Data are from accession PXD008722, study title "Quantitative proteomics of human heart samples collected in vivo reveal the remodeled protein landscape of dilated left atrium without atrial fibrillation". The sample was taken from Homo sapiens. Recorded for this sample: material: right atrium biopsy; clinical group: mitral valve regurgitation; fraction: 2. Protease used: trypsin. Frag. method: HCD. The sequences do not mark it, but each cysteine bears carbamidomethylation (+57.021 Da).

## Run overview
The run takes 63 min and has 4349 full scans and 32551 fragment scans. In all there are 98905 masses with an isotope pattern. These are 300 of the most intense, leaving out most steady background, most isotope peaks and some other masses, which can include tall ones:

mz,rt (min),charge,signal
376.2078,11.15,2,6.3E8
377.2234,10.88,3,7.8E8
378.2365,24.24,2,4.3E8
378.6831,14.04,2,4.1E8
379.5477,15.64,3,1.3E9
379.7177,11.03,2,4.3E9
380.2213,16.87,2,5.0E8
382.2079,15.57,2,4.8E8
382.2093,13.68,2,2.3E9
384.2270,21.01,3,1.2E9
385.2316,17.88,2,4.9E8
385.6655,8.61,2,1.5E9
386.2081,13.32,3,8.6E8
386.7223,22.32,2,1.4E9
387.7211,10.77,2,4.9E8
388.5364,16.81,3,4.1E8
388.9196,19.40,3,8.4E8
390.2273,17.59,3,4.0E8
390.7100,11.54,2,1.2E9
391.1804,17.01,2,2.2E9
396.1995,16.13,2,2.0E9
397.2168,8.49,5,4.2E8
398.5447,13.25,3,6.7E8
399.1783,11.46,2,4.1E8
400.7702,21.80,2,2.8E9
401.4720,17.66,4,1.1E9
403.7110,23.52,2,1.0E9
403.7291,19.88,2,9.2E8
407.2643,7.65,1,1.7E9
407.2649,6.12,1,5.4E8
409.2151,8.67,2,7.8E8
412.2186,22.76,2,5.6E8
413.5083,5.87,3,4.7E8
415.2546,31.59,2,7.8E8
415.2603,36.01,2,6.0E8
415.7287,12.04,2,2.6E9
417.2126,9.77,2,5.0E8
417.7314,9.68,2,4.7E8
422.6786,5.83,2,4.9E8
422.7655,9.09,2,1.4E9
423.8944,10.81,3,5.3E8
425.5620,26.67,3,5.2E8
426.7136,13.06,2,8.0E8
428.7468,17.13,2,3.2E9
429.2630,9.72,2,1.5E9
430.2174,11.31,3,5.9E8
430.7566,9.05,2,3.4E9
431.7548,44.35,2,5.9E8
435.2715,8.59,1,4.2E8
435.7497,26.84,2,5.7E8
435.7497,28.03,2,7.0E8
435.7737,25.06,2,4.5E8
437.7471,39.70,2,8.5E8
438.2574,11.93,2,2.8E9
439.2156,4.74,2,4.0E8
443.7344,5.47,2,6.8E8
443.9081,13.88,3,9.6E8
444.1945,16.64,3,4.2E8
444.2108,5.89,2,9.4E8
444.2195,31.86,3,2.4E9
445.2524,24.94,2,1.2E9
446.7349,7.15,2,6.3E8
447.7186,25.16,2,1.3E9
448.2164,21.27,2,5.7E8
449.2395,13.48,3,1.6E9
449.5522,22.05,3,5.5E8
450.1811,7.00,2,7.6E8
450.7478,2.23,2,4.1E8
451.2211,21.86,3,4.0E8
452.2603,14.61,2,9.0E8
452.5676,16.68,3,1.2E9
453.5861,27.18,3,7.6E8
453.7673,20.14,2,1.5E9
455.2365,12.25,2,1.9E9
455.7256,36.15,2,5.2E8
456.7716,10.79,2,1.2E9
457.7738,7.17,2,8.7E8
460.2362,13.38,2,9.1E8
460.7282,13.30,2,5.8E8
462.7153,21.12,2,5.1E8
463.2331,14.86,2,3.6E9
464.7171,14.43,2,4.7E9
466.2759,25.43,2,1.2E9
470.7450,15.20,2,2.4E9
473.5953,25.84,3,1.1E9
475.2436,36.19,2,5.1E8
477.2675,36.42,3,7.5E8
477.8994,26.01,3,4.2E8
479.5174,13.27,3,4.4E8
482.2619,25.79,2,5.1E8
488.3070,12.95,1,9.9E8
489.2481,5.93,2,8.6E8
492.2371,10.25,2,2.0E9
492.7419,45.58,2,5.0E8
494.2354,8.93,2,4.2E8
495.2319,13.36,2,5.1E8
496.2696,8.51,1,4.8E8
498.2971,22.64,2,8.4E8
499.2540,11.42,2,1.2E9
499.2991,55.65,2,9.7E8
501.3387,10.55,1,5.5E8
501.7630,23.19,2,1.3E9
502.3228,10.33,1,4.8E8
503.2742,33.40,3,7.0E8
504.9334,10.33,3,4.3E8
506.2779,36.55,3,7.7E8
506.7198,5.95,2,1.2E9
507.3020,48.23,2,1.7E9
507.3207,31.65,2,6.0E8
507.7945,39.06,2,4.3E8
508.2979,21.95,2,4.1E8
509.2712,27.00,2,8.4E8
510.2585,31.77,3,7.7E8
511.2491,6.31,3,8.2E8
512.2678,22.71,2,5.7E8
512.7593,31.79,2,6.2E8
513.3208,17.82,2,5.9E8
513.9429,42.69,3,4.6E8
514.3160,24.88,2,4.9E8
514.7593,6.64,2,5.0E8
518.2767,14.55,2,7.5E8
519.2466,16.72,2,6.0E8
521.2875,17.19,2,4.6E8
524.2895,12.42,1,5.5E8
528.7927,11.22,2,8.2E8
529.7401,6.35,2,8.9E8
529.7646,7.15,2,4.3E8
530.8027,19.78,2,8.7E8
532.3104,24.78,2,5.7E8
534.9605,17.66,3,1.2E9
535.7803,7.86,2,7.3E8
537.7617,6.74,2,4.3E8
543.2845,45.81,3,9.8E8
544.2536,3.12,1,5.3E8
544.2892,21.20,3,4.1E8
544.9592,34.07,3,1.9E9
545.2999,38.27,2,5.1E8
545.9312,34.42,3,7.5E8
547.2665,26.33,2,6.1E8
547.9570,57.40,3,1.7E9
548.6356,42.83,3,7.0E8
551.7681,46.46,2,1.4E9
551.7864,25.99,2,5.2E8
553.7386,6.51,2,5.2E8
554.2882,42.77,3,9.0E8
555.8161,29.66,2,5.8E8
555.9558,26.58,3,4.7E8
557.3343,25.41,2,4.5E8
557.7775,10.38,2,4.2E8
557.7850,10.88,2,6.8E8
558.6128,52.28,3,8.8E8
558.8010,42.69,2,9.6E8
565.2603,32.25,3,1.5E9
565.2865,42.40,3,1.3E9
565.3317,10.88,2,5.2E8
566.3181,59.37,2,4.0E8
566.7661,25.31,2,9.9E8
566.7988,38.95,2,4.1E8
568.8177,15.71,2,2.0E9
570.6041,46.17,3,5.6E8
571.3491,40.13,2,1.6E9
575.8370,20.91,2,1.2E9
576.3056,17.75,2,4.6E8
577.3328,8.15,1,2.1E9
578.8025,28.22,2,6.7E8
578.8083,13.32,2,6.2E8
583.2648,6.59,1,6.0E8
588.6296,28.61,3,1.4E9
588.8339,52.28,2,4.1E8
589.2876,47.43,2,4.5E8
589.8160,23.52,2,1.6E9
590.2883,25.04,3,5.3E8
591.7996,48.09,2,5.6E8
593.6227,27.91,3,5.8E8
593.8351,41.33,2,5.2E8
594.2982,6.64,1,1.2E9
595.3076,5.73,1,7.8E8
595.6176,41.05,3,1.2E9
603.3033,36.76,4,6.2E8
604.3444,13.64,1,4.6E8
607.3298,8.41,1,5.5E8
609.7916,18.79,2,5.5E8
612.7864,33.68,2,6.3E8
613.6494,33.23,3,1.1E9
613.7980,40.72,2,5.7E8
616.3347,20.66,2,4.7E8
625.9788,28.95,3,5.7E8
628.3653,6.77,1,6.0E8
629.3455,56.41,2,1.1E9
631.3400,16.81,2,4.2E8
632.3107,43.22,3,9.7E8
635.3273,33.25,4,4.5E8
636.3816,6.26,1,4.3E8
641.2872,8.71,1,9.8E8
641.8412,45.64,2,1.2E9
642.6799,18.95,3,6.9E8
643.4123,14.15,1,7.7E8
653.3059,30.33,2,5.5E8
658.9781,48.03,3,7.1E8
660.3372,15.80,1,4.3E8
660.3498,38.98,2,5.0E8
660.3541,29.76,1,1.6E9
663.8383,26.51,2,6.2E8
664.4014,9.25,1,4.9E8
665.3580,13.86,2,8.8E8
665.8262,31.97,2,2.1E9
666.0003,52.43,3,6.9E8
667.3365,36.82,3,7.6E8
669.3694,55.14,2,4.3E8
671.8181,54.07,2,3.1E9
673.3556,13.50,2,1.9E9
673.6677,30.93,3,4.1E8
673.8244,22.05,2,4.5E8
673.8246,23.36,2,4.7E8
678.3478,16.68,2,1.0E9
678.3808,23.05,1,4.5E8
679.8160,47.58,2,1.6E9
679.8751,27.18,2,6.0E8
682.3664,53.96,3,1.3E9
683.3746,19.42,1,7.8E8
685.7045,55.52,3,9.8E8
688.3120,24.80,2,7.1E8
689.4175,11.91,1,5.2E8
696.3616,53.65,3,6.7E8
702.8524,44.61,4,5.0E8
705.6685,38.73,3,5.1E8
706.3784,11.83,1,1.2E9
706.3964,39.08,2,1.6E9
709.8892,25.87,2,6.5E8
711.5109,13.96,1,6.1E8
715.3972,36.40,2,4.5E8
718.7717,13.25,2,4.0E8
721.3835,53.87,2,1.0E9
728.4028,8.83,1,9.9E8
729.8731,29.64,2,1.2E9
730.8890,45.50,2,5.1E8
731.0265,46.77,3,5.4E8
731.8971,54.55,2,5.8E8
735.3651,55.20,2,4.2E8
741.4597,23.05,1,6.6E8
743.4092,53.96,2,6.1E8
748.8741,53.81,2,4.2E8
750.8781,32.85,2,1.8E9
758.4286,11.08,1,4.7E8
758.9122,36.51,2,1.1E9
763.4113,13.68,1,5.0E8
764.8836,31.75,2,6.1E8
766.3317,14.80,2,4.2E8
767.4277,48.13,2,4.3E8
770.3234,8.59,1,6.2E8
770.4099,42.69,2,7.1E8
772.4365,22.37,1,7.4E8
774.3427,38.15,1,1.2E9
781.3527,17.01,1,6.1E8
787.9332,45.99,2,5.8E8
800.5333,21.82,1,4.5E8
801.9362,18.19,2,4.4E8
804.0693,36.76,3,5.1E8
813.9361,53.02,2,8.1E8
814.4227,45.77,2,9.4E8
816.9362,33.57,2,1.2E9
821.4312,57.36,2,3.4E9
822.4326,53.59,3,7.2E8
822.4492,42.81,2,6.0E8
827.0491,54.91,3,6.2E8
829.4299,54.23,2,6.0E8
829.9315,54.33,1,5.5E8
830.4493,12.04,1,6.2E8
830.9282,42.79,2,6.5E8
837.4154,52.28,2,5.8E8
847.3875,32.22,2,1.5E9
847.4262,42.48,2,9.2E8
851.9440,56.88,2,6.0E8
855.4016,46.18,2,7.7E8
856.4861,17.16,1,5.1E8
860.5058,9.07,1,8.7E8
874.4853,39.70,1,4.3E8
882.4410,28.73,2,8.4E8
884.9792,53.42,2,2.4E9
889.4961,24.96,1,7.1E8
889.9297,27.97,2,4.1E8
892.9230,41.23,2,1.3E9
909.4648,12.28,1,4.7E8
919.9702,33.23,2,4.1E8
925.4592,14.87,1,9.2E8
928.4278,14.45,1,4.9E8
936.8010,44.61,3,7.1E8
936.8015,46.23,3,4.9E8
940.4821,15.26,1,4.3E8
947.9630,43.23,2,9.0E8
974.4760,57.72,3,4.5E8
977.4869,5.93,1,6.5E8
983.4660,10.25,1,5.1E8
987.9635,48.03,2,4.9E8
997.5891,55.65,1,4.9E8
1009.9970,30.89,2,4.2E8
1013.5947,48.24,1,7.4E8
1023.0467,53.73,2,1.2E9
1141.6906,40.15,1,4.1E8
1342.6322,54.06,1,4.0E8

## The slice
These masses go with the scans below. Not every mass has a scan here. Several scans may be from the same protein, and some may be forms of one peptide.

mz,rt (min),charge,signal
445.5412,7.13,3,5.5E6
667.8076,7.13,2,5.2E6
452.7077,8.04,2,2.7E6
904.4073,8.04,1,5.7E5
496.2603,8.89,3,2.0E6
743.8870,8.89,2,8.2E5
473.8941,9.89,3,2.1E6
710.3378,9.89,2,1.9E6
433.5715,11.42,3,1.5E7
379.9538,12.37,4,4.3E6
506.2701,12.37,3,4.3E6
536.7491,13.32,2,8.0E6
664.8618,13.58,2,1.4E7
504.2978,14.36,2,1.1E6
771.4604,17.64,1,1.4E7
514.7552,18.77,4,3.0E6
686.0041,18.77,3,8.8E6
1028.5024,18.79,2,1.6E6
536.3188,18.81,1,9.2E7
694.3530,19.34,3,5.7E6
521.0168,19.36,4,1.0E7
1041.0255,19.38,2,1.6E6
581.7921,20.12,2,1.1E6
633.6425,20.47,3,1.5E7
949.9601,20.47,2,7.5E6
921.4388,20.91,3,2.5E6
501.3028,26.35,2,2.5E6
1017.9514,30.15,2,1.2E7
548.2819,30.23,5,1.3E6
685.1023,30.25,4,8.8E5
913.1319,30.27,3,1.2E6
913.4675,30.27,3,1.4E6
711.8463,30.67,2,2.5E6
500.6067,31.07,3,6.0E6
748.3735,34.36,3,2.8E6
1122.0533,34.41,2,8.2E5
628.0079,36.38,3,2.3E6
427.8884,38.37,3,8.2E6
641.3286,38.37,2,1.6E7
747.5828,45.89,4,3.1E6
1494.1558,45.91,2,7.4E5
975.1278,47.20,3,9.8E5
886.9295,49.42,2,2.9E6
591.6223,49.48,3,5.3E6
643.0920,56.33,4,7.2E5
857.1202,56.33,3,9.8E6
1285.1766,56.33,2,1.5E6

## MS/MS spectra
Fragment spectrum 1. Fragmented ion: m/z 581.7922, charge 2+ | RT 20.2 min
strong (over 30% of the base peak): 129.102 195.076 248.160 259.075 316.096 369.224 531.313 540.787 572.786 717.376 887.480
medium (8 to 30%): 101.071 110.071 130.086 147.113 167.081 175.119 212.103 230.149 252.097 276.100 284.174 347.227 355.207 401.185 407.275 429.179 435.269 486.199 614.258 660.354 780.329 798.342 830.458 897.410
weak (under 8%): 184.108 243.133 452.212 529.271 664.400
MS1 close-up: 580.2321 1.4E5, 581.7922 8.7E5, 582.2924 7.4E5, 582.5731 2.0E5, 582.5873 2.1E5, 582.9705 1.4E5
Fragment matches:
- 147.113: y1 +K
- 248.160: y2 +T
- 347.227: y3 +V
- 531.313: y5 +PS
- 660.354: y6 +E
- 717.376: y7 +G
- 830.458: y8 +L
- 887.480: y9 +G
- 276.100: b2 +QM[+15.9949]
- 129.102: y1-18
- 130.086: y1-17
- 230.149: y2-18
- 212.103: b2-64
- 259.075: b2-17
- 316.096: b3-17
- 429.179: b4-17
- 486.199: b5-17
- 614.258: b6-18
- 798.342: b8-18
- 897.410: b9-18
- 101.071: a1
- 572.786: parent-18^2
Peptide call: QM[+15.9949]GLGEPSVTK 99%
From: Atrial natriuretic peptide-converting enzyme (CORIN, Q9Y5Q5)

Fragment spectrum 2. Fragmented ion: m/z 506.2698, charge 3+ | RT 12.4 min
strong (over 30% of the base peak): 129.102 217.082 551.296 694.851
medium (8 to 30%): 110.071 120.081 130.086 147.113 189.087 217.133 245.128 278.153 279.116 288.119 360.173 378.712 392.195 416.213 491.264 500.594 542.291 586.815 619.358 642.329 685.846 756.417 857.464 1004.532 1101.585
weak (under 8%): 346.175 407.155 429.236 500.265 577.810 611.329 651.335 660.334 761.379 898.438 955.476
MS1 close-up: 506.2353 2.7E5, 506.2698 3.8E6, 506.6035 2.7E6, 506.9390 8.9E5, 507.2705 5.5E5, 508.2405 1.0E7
Fragment matches:
- 147.113: y1 +K
- 278.153: y2 +M
- 392.195: y3 +N
- 491.264: y4 +V
- 619.358: y5 +K
- 756.417: y6 +H
- 378.712: y6^2
- 857.464: y7 +T
- 429.236: y7^2
- 1004.532: y8 +F
- 1101.585: y9 +P
- 551.296: y9^2
- 586.815: y10^2 +A
- 651.335: y11^2 +E
- 694.851: y12^2 +S
- 416.213: b4
- 660.334: b6 +PF
- 761.379: b7 +T
- 898.438: b8 +H
- 685.846: b12^2
- 129.102: y1-18
- 130.086: y1-17
- 542.291: y9-18^2
- 577.810: y10-18^2
- 642.329: b6-18
- 500.265: parent-18^3
- 500.594: parent-17^3
- 189.087: int(SE-28)
- 217.082: int(SE)
- 217.133: int(PF-28)
- 245.128: int(PF)
- 288.119: int(SEA)
- 346.175: int(PFT)
- 611.329: int(PFTHK)
- 110.071: immonium H
- 120.081: immonium F
Peptide call: KSEAPFTHKVNMK 99%
From: Nexilin (NEXN, Q0ZGT2)

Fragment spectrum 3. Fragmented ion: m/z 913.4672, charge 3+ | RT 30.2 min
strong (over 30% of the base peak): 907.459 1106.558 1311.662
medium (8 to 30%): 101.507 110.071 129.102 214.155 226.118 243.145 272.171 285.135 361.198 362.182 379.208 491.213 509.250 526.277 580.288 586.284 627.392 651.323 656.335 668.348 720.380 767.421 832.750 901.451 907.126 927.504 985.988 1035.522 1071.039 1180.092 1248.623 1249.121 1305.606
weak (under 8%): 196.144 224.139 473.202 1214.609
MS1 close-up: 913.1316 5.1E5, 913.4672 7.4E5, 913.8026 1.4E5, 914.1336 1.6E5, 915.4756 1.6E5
Fragment matches:
- 272.171: y2 +PR
- 627.392: y5 +VQK
- 927.504: y8 +NAD
- 1214.609: y11 +GTE
- 1311.662: y12 +P
- 656.335: y12^2
- 720.380: y13^2 +K
- 985.988: y18^2
- 1035.522: y19^2 +V
- 1071.039: y20^2 +A
- 1106.558: y21^2 +A
- 1180.092: y22^2 +F
- 1248.623: y23^2 +H
- 832.750: y23^3
- 379.208: b3 +QIH
- 526.277: b4 +F
- 668.348: b6 +AA
- 767.421: b7 +V
- 224.139: b2-18
- 361.198: b3-18
- 362.182: b3-17
- 509.250: b4-17
- 580.288: b5-17
- 651.323: b6-17
- 214.155: a2
- 907.126: parent-18^3
- 907.459: parent-17^3
- 243.145: int(NK)
- 285.135: int(HF)
- 110.071: immonium H
- 1249.121: y23^2 M+1
Peptide call: QIHFAAVSCGLNKPGTENADVQKPR via the M+1 peak 99%
From: Inactive phospholipase C-like protein 2 (PLCL2, Q9UPR0)

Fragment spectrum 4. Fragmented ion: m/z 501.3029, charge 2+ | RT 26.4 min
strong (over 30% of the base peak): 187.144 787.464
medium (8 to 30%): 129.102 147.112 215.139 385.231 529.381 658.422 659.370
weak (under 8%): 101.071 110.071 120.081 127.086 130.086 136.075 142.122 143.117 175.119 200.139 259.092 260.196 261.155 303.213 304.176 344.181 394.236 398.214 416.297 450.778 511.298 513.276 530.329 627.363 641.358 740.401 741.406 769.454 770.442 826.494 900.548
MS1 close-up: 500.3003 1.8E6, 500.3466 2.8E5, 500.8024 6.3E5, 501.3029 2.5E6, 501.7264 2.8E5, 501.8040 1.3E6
Fragment matches:
- 175.119: y1 +R
- 529.381: y4 +KIL
- 658.422: y5 +E
- 787.464: y6 +E
- 394.236: y6^2
- 900.548: y7 +I
- 450.778: y7^2
- 215.139: b2 +TI
- 344.181: b3 +E
- 769.454: y6-18
- 770.442: y6-17
- 385.231: y6-18^2
- 187.144: a2
- 259.092: int(EE)
Peptide call: TIEEKILR 90%
From: Dynein axonemal heavy chain 6 (DNAH6, Q9C0G6)

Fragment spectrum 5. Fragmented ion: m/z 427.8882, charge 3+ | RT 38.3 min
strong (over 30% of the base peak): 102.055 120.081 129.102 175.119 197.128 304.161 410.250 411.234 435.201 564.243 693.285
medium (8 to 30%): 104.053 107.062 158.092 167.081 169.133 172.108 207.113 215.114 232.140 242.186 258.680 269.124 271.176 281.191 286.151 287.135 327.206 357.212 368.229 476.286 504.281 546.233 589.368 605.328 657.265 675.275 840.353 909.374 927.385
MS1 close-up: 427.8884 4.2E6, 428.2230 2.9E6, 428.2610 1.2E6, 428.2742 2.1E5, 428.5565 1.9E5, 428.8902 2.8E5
Fragment matches:
- 175.119: y1 +R
- 304.161: y2 +E
- 435.201: y3 +M
- 564.243: y4 +E
- 693.285: y5 +E
- 840.353: y6 +F
- 927.385: y7 +S
- 242.186: b2 +LK
- 589.368: b5 +LSF
- 158.092: y1-17
- 286.151: y2-18
- 287.135: y2-17
- 546.233: y4-18
- 675.275: y5-18
- 909.374: y7-18
- 169.133: b3-18^2
- 476.286: int(KLSF)
- 102.055: immonium E
- 104.053: immonium M
- 120.081: immonium F
Peptide call: LKLSFEEMER 98%
From: Nexilin (NEXN, Q0ZGT2)

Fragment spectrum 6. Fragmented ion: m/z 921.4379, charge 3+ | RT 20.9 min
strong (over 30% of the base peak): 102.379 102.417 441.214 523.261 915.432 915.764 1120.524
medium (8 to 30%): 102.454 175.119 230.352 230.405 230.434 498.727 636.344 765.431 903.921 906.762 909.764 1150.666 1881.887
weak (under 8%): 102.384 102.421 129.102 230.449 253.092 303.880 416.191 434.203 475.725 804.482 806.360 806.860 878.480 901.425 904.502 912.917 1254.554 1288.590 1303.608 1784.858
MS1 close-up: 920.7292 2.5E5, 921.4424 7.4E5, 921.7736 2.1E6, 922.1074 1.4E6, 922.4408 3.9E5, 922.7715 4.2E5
Fragment matches:
- 175.119: y1 +R
- 523.261: y4 +QYG
- 441.214: y7^2 +RSD
- 498.727: y8^2 +N[+0.9840]
- 1303.608: y25^2
- 804.482: b7
- 1881.887: b19
- 1120.524: b22^2 +RSD
- 915.432: parent-18^3
- 915.764: parent-17^3
Peptide call: RVLGQLHGGPSSCSATGTN[+0.9840]RSDQYGR 60%; or other 40%
From: Protease 1 (P15636, Achromobacter lyticus), a common contaminant, if the peptide is right

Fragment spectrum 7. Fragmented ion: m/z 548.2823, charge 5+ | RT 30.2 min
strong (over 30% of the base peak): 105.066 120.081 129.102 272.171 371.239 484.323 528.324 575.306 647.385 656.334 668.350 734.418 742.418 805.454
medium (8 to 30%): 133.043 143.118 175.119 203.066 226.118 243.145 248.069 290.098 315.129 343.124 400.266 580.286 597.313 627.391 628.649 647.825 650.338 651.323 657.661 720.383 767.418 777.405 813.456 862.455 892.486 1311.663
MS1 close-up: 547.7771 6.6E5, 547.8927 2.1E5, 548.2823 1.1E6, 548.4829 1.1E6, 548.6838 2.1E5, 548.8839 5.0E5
Fragment matches:
- 175.119: y1 +R
- 272.171: y2 +P
- 400.266: y3 +K
- 528.324: y4 +Q
- 627.391: y5 +V
- 742.418: y6 +D
- 813.456: y7 +A
- 1311.663: y12
- 656.334: y12^2
- 720.383: y13^2 +K
- 777.405: y14^2 +N
- 862.455: y16^2 +GL
- 575.306: y16^3
- 628.649: y17^3 +C
- 657.661: y18^3 +S
- 597.313: b5
- 668.350: b6 +A
- 767.418: b7 +V
- 647.825: y12-17^2
- 580.286: b5-17
- 650.338: b6-18
- 651.323: b6-17
- 243.145: int(NK)
- 248.069: int(SC)
- 315.129: int(ENA)
- 120.081: immonium F
- 133.043: immonium C(cam)
Peptide call: QIHFAAVSCGLNKPGTENADVQKPR 99%
From: Inactive phospholipase C-like protein 2 (PLCL2, Q9UPR0)

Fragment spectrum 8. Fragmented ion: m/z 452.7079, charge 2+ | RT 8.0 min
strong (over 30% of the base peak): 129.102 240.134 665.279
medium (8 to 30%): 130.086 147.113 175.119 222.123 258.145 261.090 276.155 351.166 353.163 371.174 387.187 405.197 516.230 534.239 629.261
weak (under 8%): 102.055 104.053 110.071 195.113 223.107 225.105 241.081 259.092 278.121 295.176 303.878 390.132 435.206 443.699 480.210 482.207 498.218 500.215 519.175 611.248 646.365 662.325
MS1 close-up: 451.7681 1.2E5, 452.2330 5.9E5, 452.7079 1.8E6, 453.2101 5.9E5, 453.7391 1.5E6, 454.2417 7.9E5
Fragment matches:
- 147.113: y1 +K
- 276.155: y2 +E
- 405.197: y3 +E
- 534.239: y4 +E
- 665.279: y5 +M
- 240.134: b2 +[-17.0265]-QK
- 371.174: b3 +M
- 500.215: b4 +E
- 629.261: b5 +E
- 129.102: y1-18
- 130.086: y1-17
- 258.145: y2-18
- 387.187: y3-18
- 516.230: y4-18
- 222.123: b2-18
- 223.107: b2-17
- 353.163: b3-18
- 482.207: b4-18
- 611.248: b5-18
- 443.699: parent-18^2
- 241.081: int(EE-18)
- 259.092: int(EE)
- 261.090: int(ME)
- 390.132: int(MEE)
- 519.175: int(MEEE)
- 102.055: immonium E
- 104.053: immonium M
Peptide call: [-17.0265]-QKMEEEK 99%
From: Nexilin (NEXN, Q0ZGT2)

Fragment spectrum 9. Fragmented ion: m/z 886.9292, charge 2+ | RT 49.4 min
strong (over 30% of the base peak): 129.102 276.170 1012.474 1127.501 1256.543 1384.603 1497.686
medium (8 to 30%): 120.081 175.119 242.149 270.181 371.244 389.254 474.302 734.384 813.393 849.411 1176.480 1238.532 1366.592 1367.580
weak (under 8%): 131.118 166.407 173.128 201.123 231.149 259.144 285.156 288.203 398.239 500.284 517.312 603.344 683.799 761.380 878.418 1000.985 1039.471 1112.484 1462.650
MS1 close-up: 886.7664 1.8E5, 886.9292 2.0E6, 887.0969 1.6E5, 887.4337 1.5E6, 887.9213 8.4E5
Fragment matches:
- 175.119: y1 +R
- 288.203: y2 +L
- 474.302: y4 +SV
- 603.344: y5 +E
- 734.384: y6 +M
- 849.411: y7 +D
- 1012.474: y8 +Y
- 1127.501: y9 +D
- 1256.543: y10 +E
- 1384.603: y11 +Q
- 1497.686: y12 +L
- 813.393: y13^2 +K
- 276.170: b2 +FK
- 389.254: b3 +L
- 517.312: b4 +Q
- 761.380: b6 +ED
- 1039.471: b8 +YD
- 1238.532: y10-18
- 1366.592: y11-18
- 1367.580: y11-17
- 683.799: y11-18^2
- 259.144: b2-17
- 371.244: b3-18
- 500.284: b4-17
- 878.418: parent-17^2
- 242.149: int(LQ)
- 120.081: immonium F
Peptide call: FKLQEDYDMESVLR 99%
From: Serpin B9 (SERPINB9, P50453)

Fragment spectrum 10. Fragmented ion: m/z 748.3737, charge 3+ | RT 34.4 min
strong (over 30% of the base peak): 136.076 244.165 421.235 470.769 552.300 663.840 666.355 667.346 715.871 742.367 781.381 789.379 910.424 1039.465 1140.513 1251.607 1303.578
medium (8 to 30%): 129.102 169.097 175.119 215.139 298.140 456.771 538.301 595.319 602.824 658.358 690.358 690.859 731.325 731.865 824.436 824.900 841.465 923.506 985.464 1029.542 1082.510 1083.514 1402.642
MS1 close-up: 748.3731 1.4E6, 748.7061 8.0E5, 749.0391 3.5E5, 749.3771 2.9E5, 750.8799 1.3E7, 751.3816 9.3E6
Fragment matches:
- 175.119: y1 +R
- 595.319: y5
- 666.355: y6 +A
- 781.381: y7 +D
- 910.424: y8 +E
- 1039.465: y9 +E
- 1140.513: y10 +T
- 1303.578: y11 +Y
- 1402.642: y12 +V
- 841.465: b8
- 421.235: b8^2
- 470.769: b9^2 +V
- 552.300: b10^2 +Y
- 602.824: b11^2 +T
- 667.346: b12^2 +E
- 731.865: b13^2 +E
- 789.379: b14^2 +D
- 824.900: b15^2 +A
- 985.464: b18^2 +ASY
- 824.436: b8-17
- 923.506: b9-17
- 742.367: parent-18^3
- 136.076: immonium Y
Peptide call: RRGAISAEVYTEEDAASYVR 99%
From: cAMP-dependent protein kinase type I-alpha regulatory subunit (PRKAR1A, P10644)

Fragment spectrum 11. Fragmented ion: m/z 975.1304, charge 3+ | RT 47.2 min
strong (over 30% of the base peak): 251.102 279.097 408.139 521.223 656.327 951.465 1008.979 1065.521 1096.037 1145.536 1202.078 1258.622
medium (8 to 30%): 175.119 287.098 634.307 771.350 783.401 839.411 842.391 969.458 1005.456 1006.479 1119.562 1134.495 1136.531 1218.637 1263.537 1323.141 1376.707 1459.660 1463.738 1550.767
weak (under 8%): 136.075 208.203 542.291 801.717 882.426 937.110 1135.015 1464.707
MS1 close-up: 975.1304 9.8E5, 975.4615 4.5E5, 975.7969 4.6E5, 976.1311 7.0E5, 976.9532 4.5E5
Fragment matches:
- 175.119: y1 +R
- 656.327: y5
- 771.350: y6 +N[+0.9840]
- 842.391: y7 +A
- 1005.456: y8 +Y
- 1134.495: y9 +E
- 1263.537: y10 +E
- 1459.660: y12 +PV
- 951.465: y16^2
- 1008.979: y17^2 +D
- 1065.521: y18^2 +L
- 1145.536: y19^2 +C
- 1202.078: y20^2 +L
- 1258.622: y21^2 +L
- 839.411: y21^3
- 1323.141: y22^2 +E
- 882.426: y22^3
- 279.097: b2 +DY
- 408.139: b3 +E
- 521.223: b4 +L
- 634.307: b5 +L
- 1464.707: b12
- 1136.531: y19-18^2
- 251.102: a2
- 969.458: parent-17^3
- 136.075: immonium Y
Peptide call: DYELLCLDGTRKPVEEYAN[+0.9840]CHLAR 99%
From: Serotransferrin (TF, P02787)

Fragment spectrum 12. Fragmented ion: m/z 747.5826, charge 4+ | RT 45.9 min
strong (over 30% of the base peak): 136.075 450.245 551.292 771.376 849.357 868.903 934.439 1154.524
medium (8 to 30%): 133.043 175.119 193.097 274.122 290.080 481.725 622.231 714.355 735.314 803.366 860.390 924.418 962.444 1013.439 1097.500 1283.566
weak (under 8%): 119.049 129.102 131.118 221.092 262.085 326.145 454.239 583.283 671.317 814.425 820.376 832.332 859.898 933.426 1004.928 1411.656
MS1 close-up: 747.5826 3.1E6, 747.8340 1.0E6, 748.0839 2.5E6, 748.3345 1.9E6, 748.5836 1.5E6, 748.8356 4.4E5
Fragment matches:
- 175.119: y1 +R
- 450.245: y4 +GAF
- 551.292: y5 +T
- 714.355: y6 +Y
- 771.376: y7 +G
- 934.439: y8 +Y
- 1097.500: y9 +Y
- 1154.524: y10 +G
- 1283.566: y11 +E
- 1411.656: y12 +K
- 820.376: y14^2 +NN
- 868.903: y15^2 +P
- 933.426: y16^2 +E
- 1013.439: y17^2 +C
- 274.122: b2 +LC
- 622.231: b6
- 735.314: b7 +L
- 849.357: b8 +N
- 962.444: b9 +L
- 859.898: y15-18^2
- 860.390: y15-17^2
- 924.418: y16-18^2
- 1004.928: y17-17^2
- 671.317: b7-64
- 832.332: b8-17
- 193.097: int(GY-28)
- 221.092: int(GY)
- 262.085: int(CE-28)
- 290.080: int(CE)
- 326.145: int(PNN)
- 454.239: int(PNNK)
- 583.283: int(PNNKE)
- 133.043: immonium C(cam)
- 136.075: immonium Y
Peptide call: LCM[+15.9949]GSGLNLCEPNNKEGYYGYTGAFR 99%
From: Serotransferrin (TF, P02787)

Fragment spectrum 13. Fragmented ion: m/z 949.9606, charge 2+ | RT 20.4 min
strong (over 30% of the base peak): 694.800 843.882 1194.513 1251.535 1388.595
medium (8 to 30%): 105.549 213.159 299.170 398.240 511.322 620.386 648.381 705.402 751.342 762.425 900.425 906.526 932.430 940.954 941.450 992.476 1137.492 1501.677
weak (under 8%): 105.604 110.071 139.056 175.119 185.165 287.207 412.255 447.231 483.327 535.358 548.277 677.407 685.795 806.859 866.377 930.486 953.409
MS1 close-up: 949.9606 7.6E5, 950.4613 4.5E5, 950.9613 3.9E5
Fragment matches:
- 175.119: y1 +R
- 447.231: y4 +GTN
- 548.277: y5 +T
- 866.377: y8 +CSA
- 953.409: y9 +S
- 1137.492: y11 +PS
- 1194.513: y12 +G
- 1251.535: y13 +G
- 1388.595: y14 +H
- 694.800: y14^2
- 1501.677: y15 +L
- 751.342: y15^2
- 843.882: y17^2 +GQ
- 900.425: y18^2 +L
- 213.159: b2 +VL
- 398.240: b4 +GQ
- 511.322: b5 +L
- 648.381: b6 +H
- 705.402: b7 +G
- 762.425: b8 +G
- 685.795: y14-18^2
- 806.859: y16-17^2
- 185.165: a2
- 483.327: a5
- 620.386: a6
- 677.407: a7
- 940.954: parent-18^2
- 941.450: parent-17^2
- 299.170: int(LGQ)
- 412.255: int(LGQL)
- 110.071: immonium H
Peptide call: VLGQLHGGPSSCSATGTNR 99%
From: Protease 1 (P15636, Achromobacter lyticus), a common contaminant

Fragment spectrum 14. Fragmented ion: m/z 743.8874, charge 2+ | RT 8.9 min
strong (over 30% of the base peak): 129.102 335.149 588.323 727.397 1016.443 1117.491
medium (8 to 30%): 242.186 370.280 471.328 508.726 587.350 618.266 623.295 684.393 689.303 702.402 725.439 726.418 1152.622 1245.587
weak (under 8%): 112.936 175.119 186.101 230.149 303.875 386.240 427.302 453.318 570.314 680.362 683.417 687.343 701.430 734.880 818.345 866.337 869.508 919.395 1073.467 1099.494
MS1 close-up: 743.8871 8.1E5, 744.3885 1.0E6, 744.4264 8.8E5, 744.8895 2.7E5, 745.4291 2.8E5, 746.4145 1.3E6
Fragment matches:
- 175.119: y1 +R
- 335.149: y2 +C
- 618.266: y5 +PAD
- 689.303: y6 +A
- 818.345: y7 +E
- 919.395: y8 +T
- 1016.443: y9 +P
- 508.726: y9^2
- 1117.491: y10 +T
- 1245.587: y11 +K
- 623.295: y11^2
- 687.343: y12^2 +K
- 242.186: b2 +LK
- 370.280: b3 +K
- 471.328: b4 +T
- 869.508: b8
- 1152.622: b11 +PAD
- 453.318: b4-18
- 734.880: parent-18^2
- 230.149: int(KT)
Peptide call: LKKTPTEAPADCR 99%
From: E3 ubiquitin-protein ligase HUWE1 (HUWE1, Q7Z6Z7)

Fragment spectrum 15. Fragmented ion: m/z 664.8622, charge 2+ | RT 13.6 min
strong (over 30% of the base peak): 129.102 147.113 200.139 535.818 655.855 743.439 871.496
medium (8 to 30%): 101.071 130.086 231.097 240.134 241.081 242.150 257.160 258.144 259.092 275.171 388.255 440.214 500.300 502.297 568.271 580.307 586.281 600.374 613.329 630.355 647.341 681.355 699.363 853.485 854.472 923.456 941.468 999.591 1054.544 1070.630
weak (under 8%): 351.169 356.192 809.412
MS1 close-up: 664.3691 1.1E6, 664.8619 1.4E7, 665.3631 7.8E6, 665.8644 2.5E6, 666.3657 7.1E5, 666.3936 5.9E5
Fragment matches:
- 147.113: y1 +K
- 275.171: y2 +Q
- 388.255: y3 +L
- 502.297: y4 +N
- 630.355: y5 +Q
- 743.439: y6 +I
- 871.496: y7 +Q
- 999.591: y8 +K
- 500.300: y8^2
- 1070.630: y9 +A
- 535.818: y9^2
- 259.092: b2 +EE
- 586.281: b5 +AKQ
- 699.363: b6 +I
- 941.468: b8 +QN
- 1054.544: b9 +L
- 129.102: y1-18
- 130.086: y1-17
- 257.160: y2-18
- 258.144: y2-17
- 613.329: y5-17
- 854.472: y7-17
- 241.081: b2-18
- 440.214: b4-18
- 568.271: b5-18
- 681.355: b6-18
- 809.412: b7-18
- 923.456: b8-18
- 231.097: a2
- 655.855: parent-18^2
- 200.139: int(AK)
- 242.150: int(QI)
- 356.192: int(IQN)
- 101.071: immonium Q
Peptide call: EEAKQIQNLQK 99%
From: cAMP-dependent protein kinase type I-alpha regulatory subunit (PRKAR1A, P10644)

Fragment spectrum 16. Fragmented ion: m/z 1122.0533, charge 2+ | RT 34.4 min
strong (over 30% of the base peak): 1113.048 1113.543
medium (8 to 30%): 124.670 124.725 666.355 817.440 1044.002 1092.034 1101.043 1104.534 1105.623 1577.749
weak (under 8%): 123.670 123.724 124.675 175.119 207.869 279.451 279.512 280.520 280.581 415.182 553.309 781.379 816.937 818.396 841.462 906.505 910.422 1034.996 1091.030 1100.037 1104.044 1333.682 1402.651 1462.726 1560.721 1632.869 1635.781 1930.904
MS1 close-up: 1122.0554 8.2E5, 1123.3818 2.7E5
Same neutral mass as scan 10, at another charge and at about the same time. The peaks in common include scan 10's b8, y1, y6, y7, y8 and y12.
Fragment matches:
- 175.119: y1 +R
- 666.355: y6
- 781.379: y7 +D
- 910.422: y8 +E
- 1402.651: y12
- 1930.904: y18
- 1044.002: y19^2 +R
- 841.462: b8
- 1333.682: b12
- 1462.726: b13 +E
- 1577.749: b14 +D
- 1034.996: b19^2
- 1560.721: b14-17
- 1113.048: parent-18^2
- 1113.543: parent-17^2
Peptide call: RRGAISAEVYTEEDAASYVR 90%
From: cAMP-dependent protein kinase type I-alpha regulatory subunit (PRKAR1A, P10644)

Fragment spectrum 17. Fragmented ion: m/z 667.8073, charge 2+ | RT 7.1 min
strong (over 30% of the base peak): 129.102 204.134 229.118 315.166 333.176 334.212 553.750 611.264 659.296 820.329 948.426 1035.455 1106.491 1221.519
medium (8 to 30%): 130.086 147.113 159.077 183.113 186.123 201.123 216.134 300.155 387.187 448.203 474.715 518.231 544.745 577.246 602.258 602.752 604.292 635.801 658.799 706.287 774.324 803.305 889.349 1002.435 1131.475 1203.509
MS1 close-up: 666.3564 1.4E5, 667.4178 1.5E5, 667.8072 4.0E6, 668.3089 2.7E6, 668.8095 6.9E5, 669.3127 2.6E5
Fragment matches:
- 147.113: y1 +K
- 204.134: y2 +G
- 333.176: y3 +E
- 448.203: y4 +D
- 577.246: y5 +E
- 706.287: y6 +E
- 820.329: y7 +N
- 948.426: y8 +K
- 474.715: y8^2
- 1035.455: y9 +S
- 518.231: y9^2
- 1106.491: y10 +A
- 553.750: y10^2
- 1221.519: y11 +D
- 611.264: y11^2
- 229.118: b2 +ID
- 300.155: b3 +A
- 387.187: b4 +S
- 315.166: b6^2 +KN
- 1002.435: b9 +EED
- 1131.475: b10 +E
- 129.102: y1-18
- 130.086: y1-17
- 186.123: y2-18
- 803.305: y7-17
- 544.745: y10-18^2
- 1203.509: y11-18
- 602.258: y11-18^2
- 602.752: y11-17^2
- 201.123: a2
- 658.799: parent-18^2
- 659.296: parent-17^2
- 159.077: int(AS)
- 216.134: int(SK)
Peptide call: IDASKNEEDEGK 99%
From: a variant or close relative of Heterogeneous nuclear ribonucleoprotein D0 (HNRNPD, Q14103)

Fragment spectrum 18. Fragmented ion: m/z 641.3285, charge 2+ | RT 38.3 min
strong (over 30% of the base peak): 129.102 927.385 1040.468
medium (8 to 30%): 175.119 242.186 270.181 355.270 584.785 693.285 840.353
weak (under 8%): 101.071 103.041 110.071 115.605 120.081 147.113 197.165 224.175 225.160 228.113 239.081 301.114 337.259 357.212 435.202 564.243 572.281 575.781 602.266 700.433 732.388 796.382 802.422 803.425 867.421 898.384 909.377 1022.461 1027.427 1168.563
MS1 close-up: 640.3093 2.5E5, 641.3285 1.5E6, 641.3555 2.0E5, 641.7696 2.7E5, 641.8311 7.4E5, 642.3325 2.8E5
Same neutral mass as scan 5, at another charge and at about the same time. Shared peaks include scan 5's b2, y1, y3, y4, y5, y6 and y7.
Fragment matches:
- 175.119: y1 +R
- 435.202: y3 +ME
- 564.243: y4 +E
- 693.285: y5 +E
- 840.353: y6 +F
- 927.385: y7 +S
- 1040.468: y8 +L
- 1168.563: y9 +K
- 584.785: y9^2
- 242.186: b2 +LK
- 355.270: b3 +L
- 909.377: y7-18
- 1022.461: y8-18
- 575.781: y9-18^2
- 224.175: b2-18
- 225.160: b2-17
- 337.259: b3-18
- 120.081: immonium F
Peptide call: LKLSFEEMER 99%
From: Nexilin (NEXN, Q0ZGT2)

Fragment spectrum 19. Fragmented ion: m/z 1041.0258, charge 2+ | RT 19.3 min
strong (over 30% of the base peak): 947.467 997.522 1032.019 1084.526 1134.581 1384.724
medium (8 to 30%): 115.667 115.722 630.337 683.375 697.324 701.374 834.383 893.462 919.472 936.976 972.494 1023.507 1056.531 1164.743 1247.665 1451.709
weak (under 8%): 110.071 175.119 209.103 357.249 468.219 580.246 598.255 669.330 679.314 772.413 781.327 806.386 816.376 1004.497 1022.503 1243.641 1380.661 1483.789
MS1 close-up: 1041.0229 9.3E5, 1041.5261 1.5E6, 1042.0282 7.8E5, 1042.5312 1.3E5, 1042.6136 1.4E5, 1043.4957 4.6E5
Fragment matches:
- 175.119: y1 +R
- 630.337: y5
- 701.374: y6 +A
- 772.413: y7 +A
- 997.522: y9 +PQ
- 1134.581: y10 +H
- 1247.665: y11 +I
- 1384.724: y12 +H
- 1483.789: y13 +V
- 893.462: y17^2
- 936.976: y18^2 +S
- 972.494: y19^2 +A
- 209.103: b2 +HA
- 598.255: b7
- 697.324: b8 +V
- 834.383: b9 +H
- 947.467: b10 +I
- 1084.526: b11 +H
- 1380.661: b14 +PQA
- 1451.709: b15 +A
- 580.246: b7-18
- 679.314: b8-18
- 816.376: b9-18
- 669.330: a8
- 806.386: a9
- 919.472: a10
- 1056.531: a11
- 1032.019: parent-18^2
- 110.071: immonium H
Peptide call: HASGGSTVHIHPQAAPVVCR 99%
From: E3 ubiquitin-protein ligase HUWE1 (HUWE1, Q7Z6Z7)

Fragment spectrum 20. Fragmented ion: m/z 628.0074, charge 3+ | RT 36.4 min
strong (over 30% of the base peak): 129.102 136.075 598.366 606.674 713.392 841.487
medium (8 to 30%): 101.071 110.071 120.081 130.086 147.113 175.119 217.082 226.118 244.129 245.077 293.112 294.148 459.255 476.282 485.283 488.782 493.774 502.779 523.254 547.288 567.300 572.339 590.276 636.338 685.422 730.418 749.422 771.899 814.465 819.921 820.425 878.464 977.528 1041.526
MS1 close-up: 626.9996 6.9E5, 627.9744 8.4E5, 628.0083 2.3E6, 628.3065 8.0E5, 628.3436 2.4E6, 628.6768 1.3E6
Fragment matches:
- 147.113: y1 +K
- 294.148: y2 +M[+15.9949]
- 523.254: y4 +TQ
- 636.338: y5 +L
- 749.422: y6 +L
- 878.464: y7 +E
- 1041.526: y8 +Y
- 485.283: b4
- 598.366: b5 +L
- 713.392: b6 +D
- 841.487: b7 +K
- 502.779: b8^2 +Y
- 567.300: b9^2 +E
- 129.102: y1-18
- 130.086: y1-17
- 459.255: y4-64
- 572.339: y5-64
- 685.422: y6-64
- 814.465: y7-64
- 977.528: y8-64
- 493.774: b8-18^2
- 606.674: parent-64^3
- 244.129: int(DK)
- 293.112: int(YE)
- 101.071: immonium Q
- 136.075: immonium Y
Peptide call: RQTVLDKYELLTQM[+15.9949]K 99%
From: Vacuolar protein sorting-associated protein 37A (VPS37A, Q8NEZ2)

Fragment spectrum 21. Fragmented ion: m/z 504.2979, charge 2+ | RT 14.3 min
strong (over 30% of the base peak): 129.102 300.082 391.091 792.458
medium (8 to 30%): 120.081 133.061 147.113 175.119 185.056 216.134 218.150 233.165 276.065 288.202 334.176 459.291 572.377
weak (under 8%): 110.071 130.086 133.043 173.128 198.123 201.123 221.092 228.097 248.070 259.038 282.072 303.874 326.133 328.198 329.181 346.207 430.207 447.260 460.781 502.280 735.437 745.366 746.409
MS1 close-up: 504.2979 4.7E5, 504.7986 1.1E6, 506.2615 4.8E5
Fragment matches:
- 147.113: y1 +K
- 218.150: y2 +A
- 346.207: y3 +Q
- 459.291: y4 +L
- 572.377: y5 +I
- 735.437: y6 +Y
- 792.458: y7 +G
- 460.781: y8^2 +K
- 216.134: b2 +SK
- 129.102: y1-18
- 130.086: y1-17
- 201.123: y2-17
- 328.198: y3-18
- 329.181: y3-17
- 198.123: b2-18
- 334.176: int(GYI)
- 447.260: int(GYIL)
Peptide call: SKGYILQAK 99%
From: Glutamate--cysteine ligase regulatory subunit (GCLM, P48507)

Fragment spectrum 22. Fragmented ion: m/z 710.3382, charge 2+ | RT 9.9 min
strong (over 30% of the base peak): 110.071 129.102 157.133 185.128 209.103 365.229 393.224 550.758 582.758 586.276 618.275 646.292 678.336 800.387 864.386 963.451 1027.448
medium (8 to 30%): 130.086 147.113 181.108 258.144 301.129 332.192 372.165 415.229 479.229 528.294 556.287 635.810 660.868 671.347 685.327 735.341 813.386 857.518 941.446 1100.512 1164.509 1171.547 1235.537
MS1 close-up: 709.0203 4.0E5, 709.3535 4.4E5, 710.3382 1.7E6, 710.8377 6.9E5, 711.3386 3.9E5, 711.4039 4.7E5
Fragment matches:
- 147.113: y1 +K
- 332.192: y3 +GQ
- 479.229: y4 +M[+15.9949]
- 735.341: y6 +QQ
- 864.386: y7 +E
- 1027.448: y8 +Y
- 1164.509: y9 +H
- 582.758: y9^2
- 1235.537: y10 +A
- 618.275: y10^2
- 185.128: b2 +AI
- 393.224: b4 +AH
- 556.287: b5 +Y
- 685.327: b6 +E
- 813.386: b7 +Q
- 941.446: b8 +Q
- 129.102: y1-18
- 130.086: y1-17
- 258.144: y2-17
- 415.229: y4-64
- 671.347: y6-64
- 800.387: y7-64
- 963.451: y8-64
- 1100.512: y9-64
- 550.758: y9-64^2
- 1171.547: y10-64
- 586.276: y10-64^2
- 157.133: a2
- 365.229: a4
- 528.294: a5
- 678.336: parent-64^2
- 181.108: int(AH-28)
- 209.103: int(AH)
- 301.129: int(HY)
- 372.165: int(AHY)
- 110.071: immonium H
Peptide call: AIAHYEQQM[+15.9949]GQK 99%
From: Guanylate-binding protein 1 (GBP1, P32455) (or a close relative)

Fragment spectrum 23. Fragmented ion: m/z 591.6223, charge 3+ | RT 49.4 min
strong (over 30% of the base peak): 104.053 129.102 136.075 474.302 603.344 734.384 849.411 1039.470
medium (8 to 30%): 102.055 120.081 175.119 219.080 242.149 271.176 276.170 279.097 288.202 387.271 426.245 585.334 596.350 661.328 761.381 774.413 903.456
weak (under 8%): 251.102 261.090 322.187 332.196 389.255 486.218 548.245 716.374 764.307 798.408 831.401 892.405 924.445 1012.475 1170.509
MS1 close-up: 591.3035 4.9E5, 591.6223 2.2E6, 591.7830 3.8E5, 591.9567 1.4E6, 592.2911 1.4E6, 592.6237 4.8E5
Same neutral mass as scan 9, in a different charge state and at about the same time. The peaks in common include that scan's b8, y1, y2, y4, y5, y6, y7 and y8.
Fragment matches:
- 175.119: y1 +R
- 288.202: y2 +L
- 387.271: y3 +V
- 474.302: y4 +S
- 603.344: y5 +E
- 734.384: y6 +M
- 849.411: y7 +D
- 1012.475: y8 +Y
- 276.170: b2 +FK
- 389.255: b3 +L
- 761.381: b6 +QED
- 924.445: b7 +Y
- 1039.470: b8 +D
- 1170.509: b9 +M
- 271.176: y2-17
- 585.334: y5-18
- 716.374: y6-18
- 831.401: y7-18
- 242.149: int(LQ)
- 251.102: int(DY-28)
- 261.090: int(ME)
- 279.097: int(DY)
- 486.218: int(LQED)
- 102.055: immonium E
- 104.053: immonium M
- 120.081: immonium F
- 136.075: immonium Y
Peptide call: FKLQEDYDMESVLR 98%
From: Serpin B9 (SERPINB9, P50453)

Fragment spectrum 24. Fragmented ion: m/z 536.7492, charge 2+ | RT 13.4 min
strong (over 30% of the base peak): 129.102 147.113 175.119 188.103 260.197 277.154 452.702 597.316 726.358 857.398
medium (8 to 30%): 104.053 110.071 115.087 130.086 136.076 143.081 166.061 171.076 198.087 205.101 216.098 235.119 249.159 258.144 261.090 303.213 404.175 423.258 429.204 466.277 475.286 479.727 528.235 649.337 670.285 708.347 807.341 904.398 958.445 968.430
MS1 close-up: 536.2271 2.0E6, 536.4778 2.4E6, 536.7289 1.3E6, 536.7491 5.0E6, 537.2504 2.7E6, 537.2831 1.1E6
Fragment matches:
- 175.119: y1 +R
- 303.213: y2 +K
- 466.277: y3 +Y
- 597.316: y4 +M
- 726.358: y5 +E
- 857.398: y6 +M
- 429.204: y6^2
- 958.445: y7 +T
- 479.727: y7^2
- 216.098: b2 +NT
- 708.347: y5-18
- 198.087: b2-18
- 188.103: a2
- 528.235: parent-17^2
- 261.090: int(ME)
- 104.053: immonium M
- 136.076: immonium Y
Peptide call: NTMEMYKR 99%
From: Catenin alpha-3 (CTNNA3, Q9UI47)

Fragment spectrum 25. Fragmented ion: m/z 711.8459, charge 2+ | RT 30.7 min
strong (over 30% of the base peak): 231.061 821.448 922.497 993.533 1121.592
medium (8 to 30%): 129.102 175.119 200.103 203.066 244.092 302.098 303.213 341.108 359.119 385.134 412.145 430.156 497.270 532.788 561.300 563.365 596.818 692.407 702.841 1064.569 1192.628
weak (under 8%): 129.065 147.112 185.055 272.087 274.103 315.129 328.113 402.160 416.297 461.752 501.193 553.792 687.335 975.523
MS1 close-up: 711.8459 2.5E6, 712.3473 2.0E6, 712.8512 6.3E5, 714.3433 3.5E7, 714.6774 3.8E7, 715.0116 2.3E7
Fragment matches:
- 175.119: y1 +R
- 303.213: y2 +K
- 416.297: y3 +I
- 563.365: y4 +F
- 692.407: y5 +E
- 821.448: y6 +E
- 922.497: y7 +T
- 461.752: y7^2
- 993.533: y8 +A
- 497.270: y8^2
- 1064.569: y9 +A
- 532.788: y9^2
- 1121.592: y10 +G
- 561.300: y10^2
- 1192.628: y11 +A
- 596.818: y11^2
- 231.061: b2 +DN[+0.9840]
- 302.098: b3 +A
- 359.119: b4 +G
- 430.156: b5 +A
- 501.193: b6 +A
- 975.523: y8-18
- 341.108: b4-18
- 412.145: b5-18
- 203.066: a2
- 274.103: a3
- 402.160: a5
- 702.841: parent-18^2
- 129.065: int(AG)
- 200.103: int(AGA)
- 244.092: int(N[+0.9840]AG)
- 315.129: int(N[+0.9840]AGA)
Peptide call: DN[+0.9840]AGAATEEFIKR 95%
From: Fructose-bisphosphate aldolase C (ALDOC, P09972)

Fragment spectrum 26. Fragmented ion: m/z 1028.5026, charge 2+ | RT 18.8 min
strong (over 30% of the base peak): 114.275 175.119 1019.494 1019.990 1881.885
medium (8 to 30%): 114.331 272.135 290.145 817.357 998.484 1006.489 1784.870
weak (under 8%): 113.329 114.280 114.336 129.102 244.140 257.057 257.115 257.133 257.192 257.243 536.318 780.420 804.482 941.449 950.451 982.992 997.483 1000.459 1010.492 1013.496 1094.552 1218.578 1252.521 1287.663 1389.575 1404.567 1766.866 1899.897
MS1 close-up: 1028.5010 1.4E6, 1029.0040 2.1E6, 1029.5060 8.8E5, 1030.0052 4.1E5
Fragment matches:
- 175.119: y1 +R
- 290.145: y2 +N[+0.9840]
- 1252.521: y13
- 1389.575: y14 +H
- 1899.897: y19
- 950.451: y19^2
- 804.482: b7
- 1766.866: b18
- 1881.885: b19 +N[+0.9840]
- 941.449: b19^2
- 272.135: y2-18
- 1019.494: parent-18^2
- 1019.990: parent-17^2
Peptide call: RVLGQLHGGPSSCSATGTN[+0.9840]R 85%; or other 15%
From: Protease 1 (P15636, Achromobacter lyticus), a common contaminant

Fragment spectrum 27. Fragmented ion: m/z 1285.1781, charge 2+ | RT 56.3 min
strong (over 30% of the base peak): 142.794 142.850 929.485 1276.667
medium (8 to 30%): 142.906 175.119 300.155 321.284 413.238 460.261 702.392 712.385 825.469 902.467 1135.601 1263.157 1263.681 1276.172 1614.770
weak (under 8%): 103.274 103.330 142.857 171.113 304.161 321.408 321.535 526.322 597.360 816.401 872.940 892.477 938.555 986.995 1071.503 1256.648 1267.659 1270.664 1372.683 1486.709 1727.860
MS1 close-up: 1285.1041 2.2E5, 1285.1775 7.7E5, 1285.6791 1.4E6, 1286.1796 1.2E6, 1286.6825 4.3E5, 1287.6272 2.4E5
Fragment matches:
- 175.119: y1 +R
- 304.161: y2 +E
- 460.261: y3 +R
- 702.392: y5 +IE
- 902.467: y7 +AE
- 816.401: y14^2
- 872.940: y15^2 +I
- 929.485: y16^2 +I
- 986.995: y17^2 +D
- 1135.601: y20^2 +ILA
- 171.113: b2 +AV
- 300.155: b3 +E
- 413.238: b4 +I
- 526.322: b5 +L
- 597.360: b6 +A
- 712.385: b7 +D
- 825.469: b8 +I
- 938.555: b9 +I
- 1071.503: y9-17
- 1486.709: y13-17
- 1614.770: y14-17
- 1727.860: y15-17
- 1276.172: parent-18^2
- 1276.667: parent-17^2
Peptide call: AVEILADIIQNSTLGEAEIERER 99%
From: Mitochondrial-processing peptidase subunit beta (PMPCB, O75439)

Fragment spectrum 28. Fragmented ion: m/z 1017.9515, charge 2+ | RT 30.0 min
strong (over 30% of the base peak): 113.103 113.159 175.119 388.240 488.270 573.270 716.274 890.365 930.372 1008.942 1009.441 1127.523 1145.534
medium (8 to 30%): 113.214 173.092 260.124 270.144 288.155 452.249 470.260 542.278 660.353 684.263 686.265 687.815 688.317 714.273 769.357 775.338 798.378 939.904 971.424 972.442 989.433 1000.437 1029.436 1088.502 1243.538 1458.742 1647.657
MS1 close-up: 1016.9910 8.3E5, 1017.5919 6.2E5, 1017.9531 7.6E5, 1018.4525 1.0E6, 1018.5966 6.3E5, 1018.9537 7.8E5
Fragment matches: -
Peptide call: unknown

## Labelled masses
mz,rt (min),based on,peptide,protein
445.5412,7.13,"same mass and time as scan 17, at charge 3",IDASKNEEDEGK,a variant or close relative of HNRNPD
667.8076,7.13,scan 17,IDASKNEEDEGK,a variant or close relative of HNRNPD
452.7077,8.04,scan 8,[-17.0265]-QKMEEEK,NEXN
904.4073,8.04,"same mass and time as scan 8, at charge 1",[-17.0265]-QKMEEEK,NEXN
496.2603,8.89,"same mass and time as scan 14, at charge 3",LKKTPTEAPADCR,HUWE1
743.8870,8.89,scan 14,LKKTPTEAPADCR,HUWE1
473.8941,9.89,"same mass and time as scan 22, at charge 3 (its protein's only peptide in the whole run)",AIAHYEQQM[+15.9949]GQK,GBP1 (or a close relative) (rests on one peptide)
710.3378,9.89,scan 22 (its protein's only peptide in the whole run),AIAHYEQQM[+15.9949]GQK,GBP1 (or a close relative) (rests on one peptide)
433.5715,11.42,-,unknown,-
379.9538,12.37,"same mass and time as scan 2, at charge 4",KSEAPFTHKVNMK,NEXN
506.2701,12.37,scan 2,KSEAPFTHKVNMK,NEXN
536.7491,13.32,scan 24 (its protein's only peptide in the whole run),NTMEMYKR,CTNNA3 (rests on one peptide)
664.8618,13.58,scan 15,EEAKQIQNLQK,PRKAR1A
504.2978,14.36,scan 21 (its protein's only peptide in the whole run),SKGYILQAK,GCLM (rests on one peptide)
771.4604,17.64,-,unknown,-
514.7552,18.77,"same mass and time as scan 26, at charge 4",RVLGQLHGGPSSCSATGTN[+0.9840]R,"Protease 1 (P15636) of Achromobacter lyticus, a contaminant"
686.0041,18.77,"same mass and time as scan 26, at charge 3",RVLGQLHGGPSSCSATGTN[+0.9840]R,"Protease 1 (P15636) of Achromobacter lyticus, a contaminant"
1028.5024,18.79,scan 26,RVLGQLHGGPSSCSATGTN[+0.9840]R,"Protease 1 (P15636) of Achromobacter lyticus, a contaminant"
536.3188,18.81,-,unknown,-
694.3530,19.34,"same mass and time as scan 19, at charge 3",HASGGSTVHIHPQAAPVVCR,HUWE1
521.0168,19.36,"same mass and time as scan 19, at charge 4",HASGGSTVHIHPQAAPVVCR,HUWE1
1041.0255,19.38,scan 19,HASGGSTVHIHPQAAPVVCR,HUWE1
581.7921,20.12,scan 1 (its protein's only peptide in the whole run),QM[+15.9949]GLGEPSVTK,CORIN (rests on one peptide)
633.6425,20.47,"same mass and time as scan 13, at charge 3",VLGQLHGGPSSCSATGTNR,"Protease 1 (P15636) of Achromobacter lyticus, a contaminant"
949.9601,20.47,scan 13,VLGQLHGGPSSCSATGTNR,"Protease 1 (P15636) of Achromobacter lyticus, a contaminant"
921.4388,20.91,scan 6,RVLGQLHGGPSSCSATGTN[+0.9840]RSDQYGR (uncertain),"Protease 1 (P15636) of Achromobacter lyticus, a contaminant, if the peptide is right"
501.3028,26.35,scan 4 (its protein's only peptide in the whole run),TIEEKILR,DNAH6 (rests on one peptide)
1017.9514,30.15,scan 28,unknown,-
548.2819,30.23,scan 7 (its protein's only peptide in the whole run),QIHFAAVSCGLNKPGTENADVQKPR,PLCL2 (rests on one peptide)
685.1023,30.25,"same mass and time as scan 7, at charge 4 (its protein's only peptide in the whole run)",QIHFAAVSCGLNKPGTENADVQKPR,PLCL2 (rests on one peptide)
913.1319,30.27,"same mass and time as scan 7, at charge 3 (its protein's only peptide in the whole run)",QIHFAAVSCGLNKPGTENADVQKPR,PLCL2 (rests on one peptide)
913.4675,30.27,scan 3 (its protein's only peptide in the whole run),QIHFAAVSCGLNKPGTENADVQKPR via the M+1 peak,PLCL2 (rests on one peptide)
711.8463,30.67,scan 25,DN[+0.9840]AGAATEEFIKR,ALDOC
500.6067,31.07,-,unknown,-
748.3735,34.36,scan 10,RRGAISAEVYTEEDAASYVR,PRKAR1A
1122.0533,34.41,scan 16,RRGAISAEVYTEEDAASYVR,PRKAR1A
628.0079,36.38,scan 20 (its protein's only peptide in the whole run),RQTVLDKYELLTQM[+15.9949]K,VPS37A (rests on one peptide)
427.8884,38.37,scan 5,LKLSFEEMER,NEXN
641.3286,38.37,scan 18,LKLSFEEMER,NEXN
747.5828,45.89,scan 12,LCM[+15.9949]GSGLNLCEPNNKEGYYGYTGAFR,TF
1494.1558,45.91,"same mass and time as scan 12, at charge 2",LCM[+15.9949]GSGLNLCEPNNKEGYYGYTGAFR,TF
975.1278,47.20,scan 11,DYELLCLDGTRKPVEEYAN[+0.9840]CHLAR,TF
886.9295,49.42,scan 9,FKLQEDYDMESVLR,SERPINB9
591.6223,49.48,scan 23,FKLQEDYDMESVLR,SERPINB9
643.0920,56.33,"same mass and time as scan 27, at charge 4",AVEILADIIQNSTLGEAEIERER,PMPCB
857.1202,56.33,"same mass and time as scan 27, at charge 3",AVEILADIIQNSTLGEAEIERER,PMPCB
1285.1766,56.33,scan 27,AVEILADIIQNSTLGEAEIERER,PMPCB

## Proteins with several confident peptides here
- Scans 2, 5, 8 and 18: 3 peptides of Nexilin (NEXN, Q0ZGT2). These scans cover residues 310-319, 384-390 and 502-514 of its 675 residues.
- Scans 10, 15 and 16: 2 peptides of cAMP-dependent protein kinase type I-alpha regulatory subunit (PRKAR1A, P10644). These scans cover residues 60-70 and 96-115 of its 381 residues.
- Scans 11 and 12: 2 peptides of Serotransferrin (TF, P02787). These scans cover residues 516-541 and 577-600 of its 698 residues.
- Scans 13 and 26: 2 peptides of Protease 1 (P15636, Achromobacter lyticus), a common contaminant. These scans cover residues 409-428 of its 653 residues. Scan 6 may belong here too.
- Scans 14 and 19: 2 peptides of E3 ubiquitin-protein ligase HUWE1 (HUWE1, Q7Z6Z7). These scans cover residues 8-20 and 3315-3334 of its 4374 residues.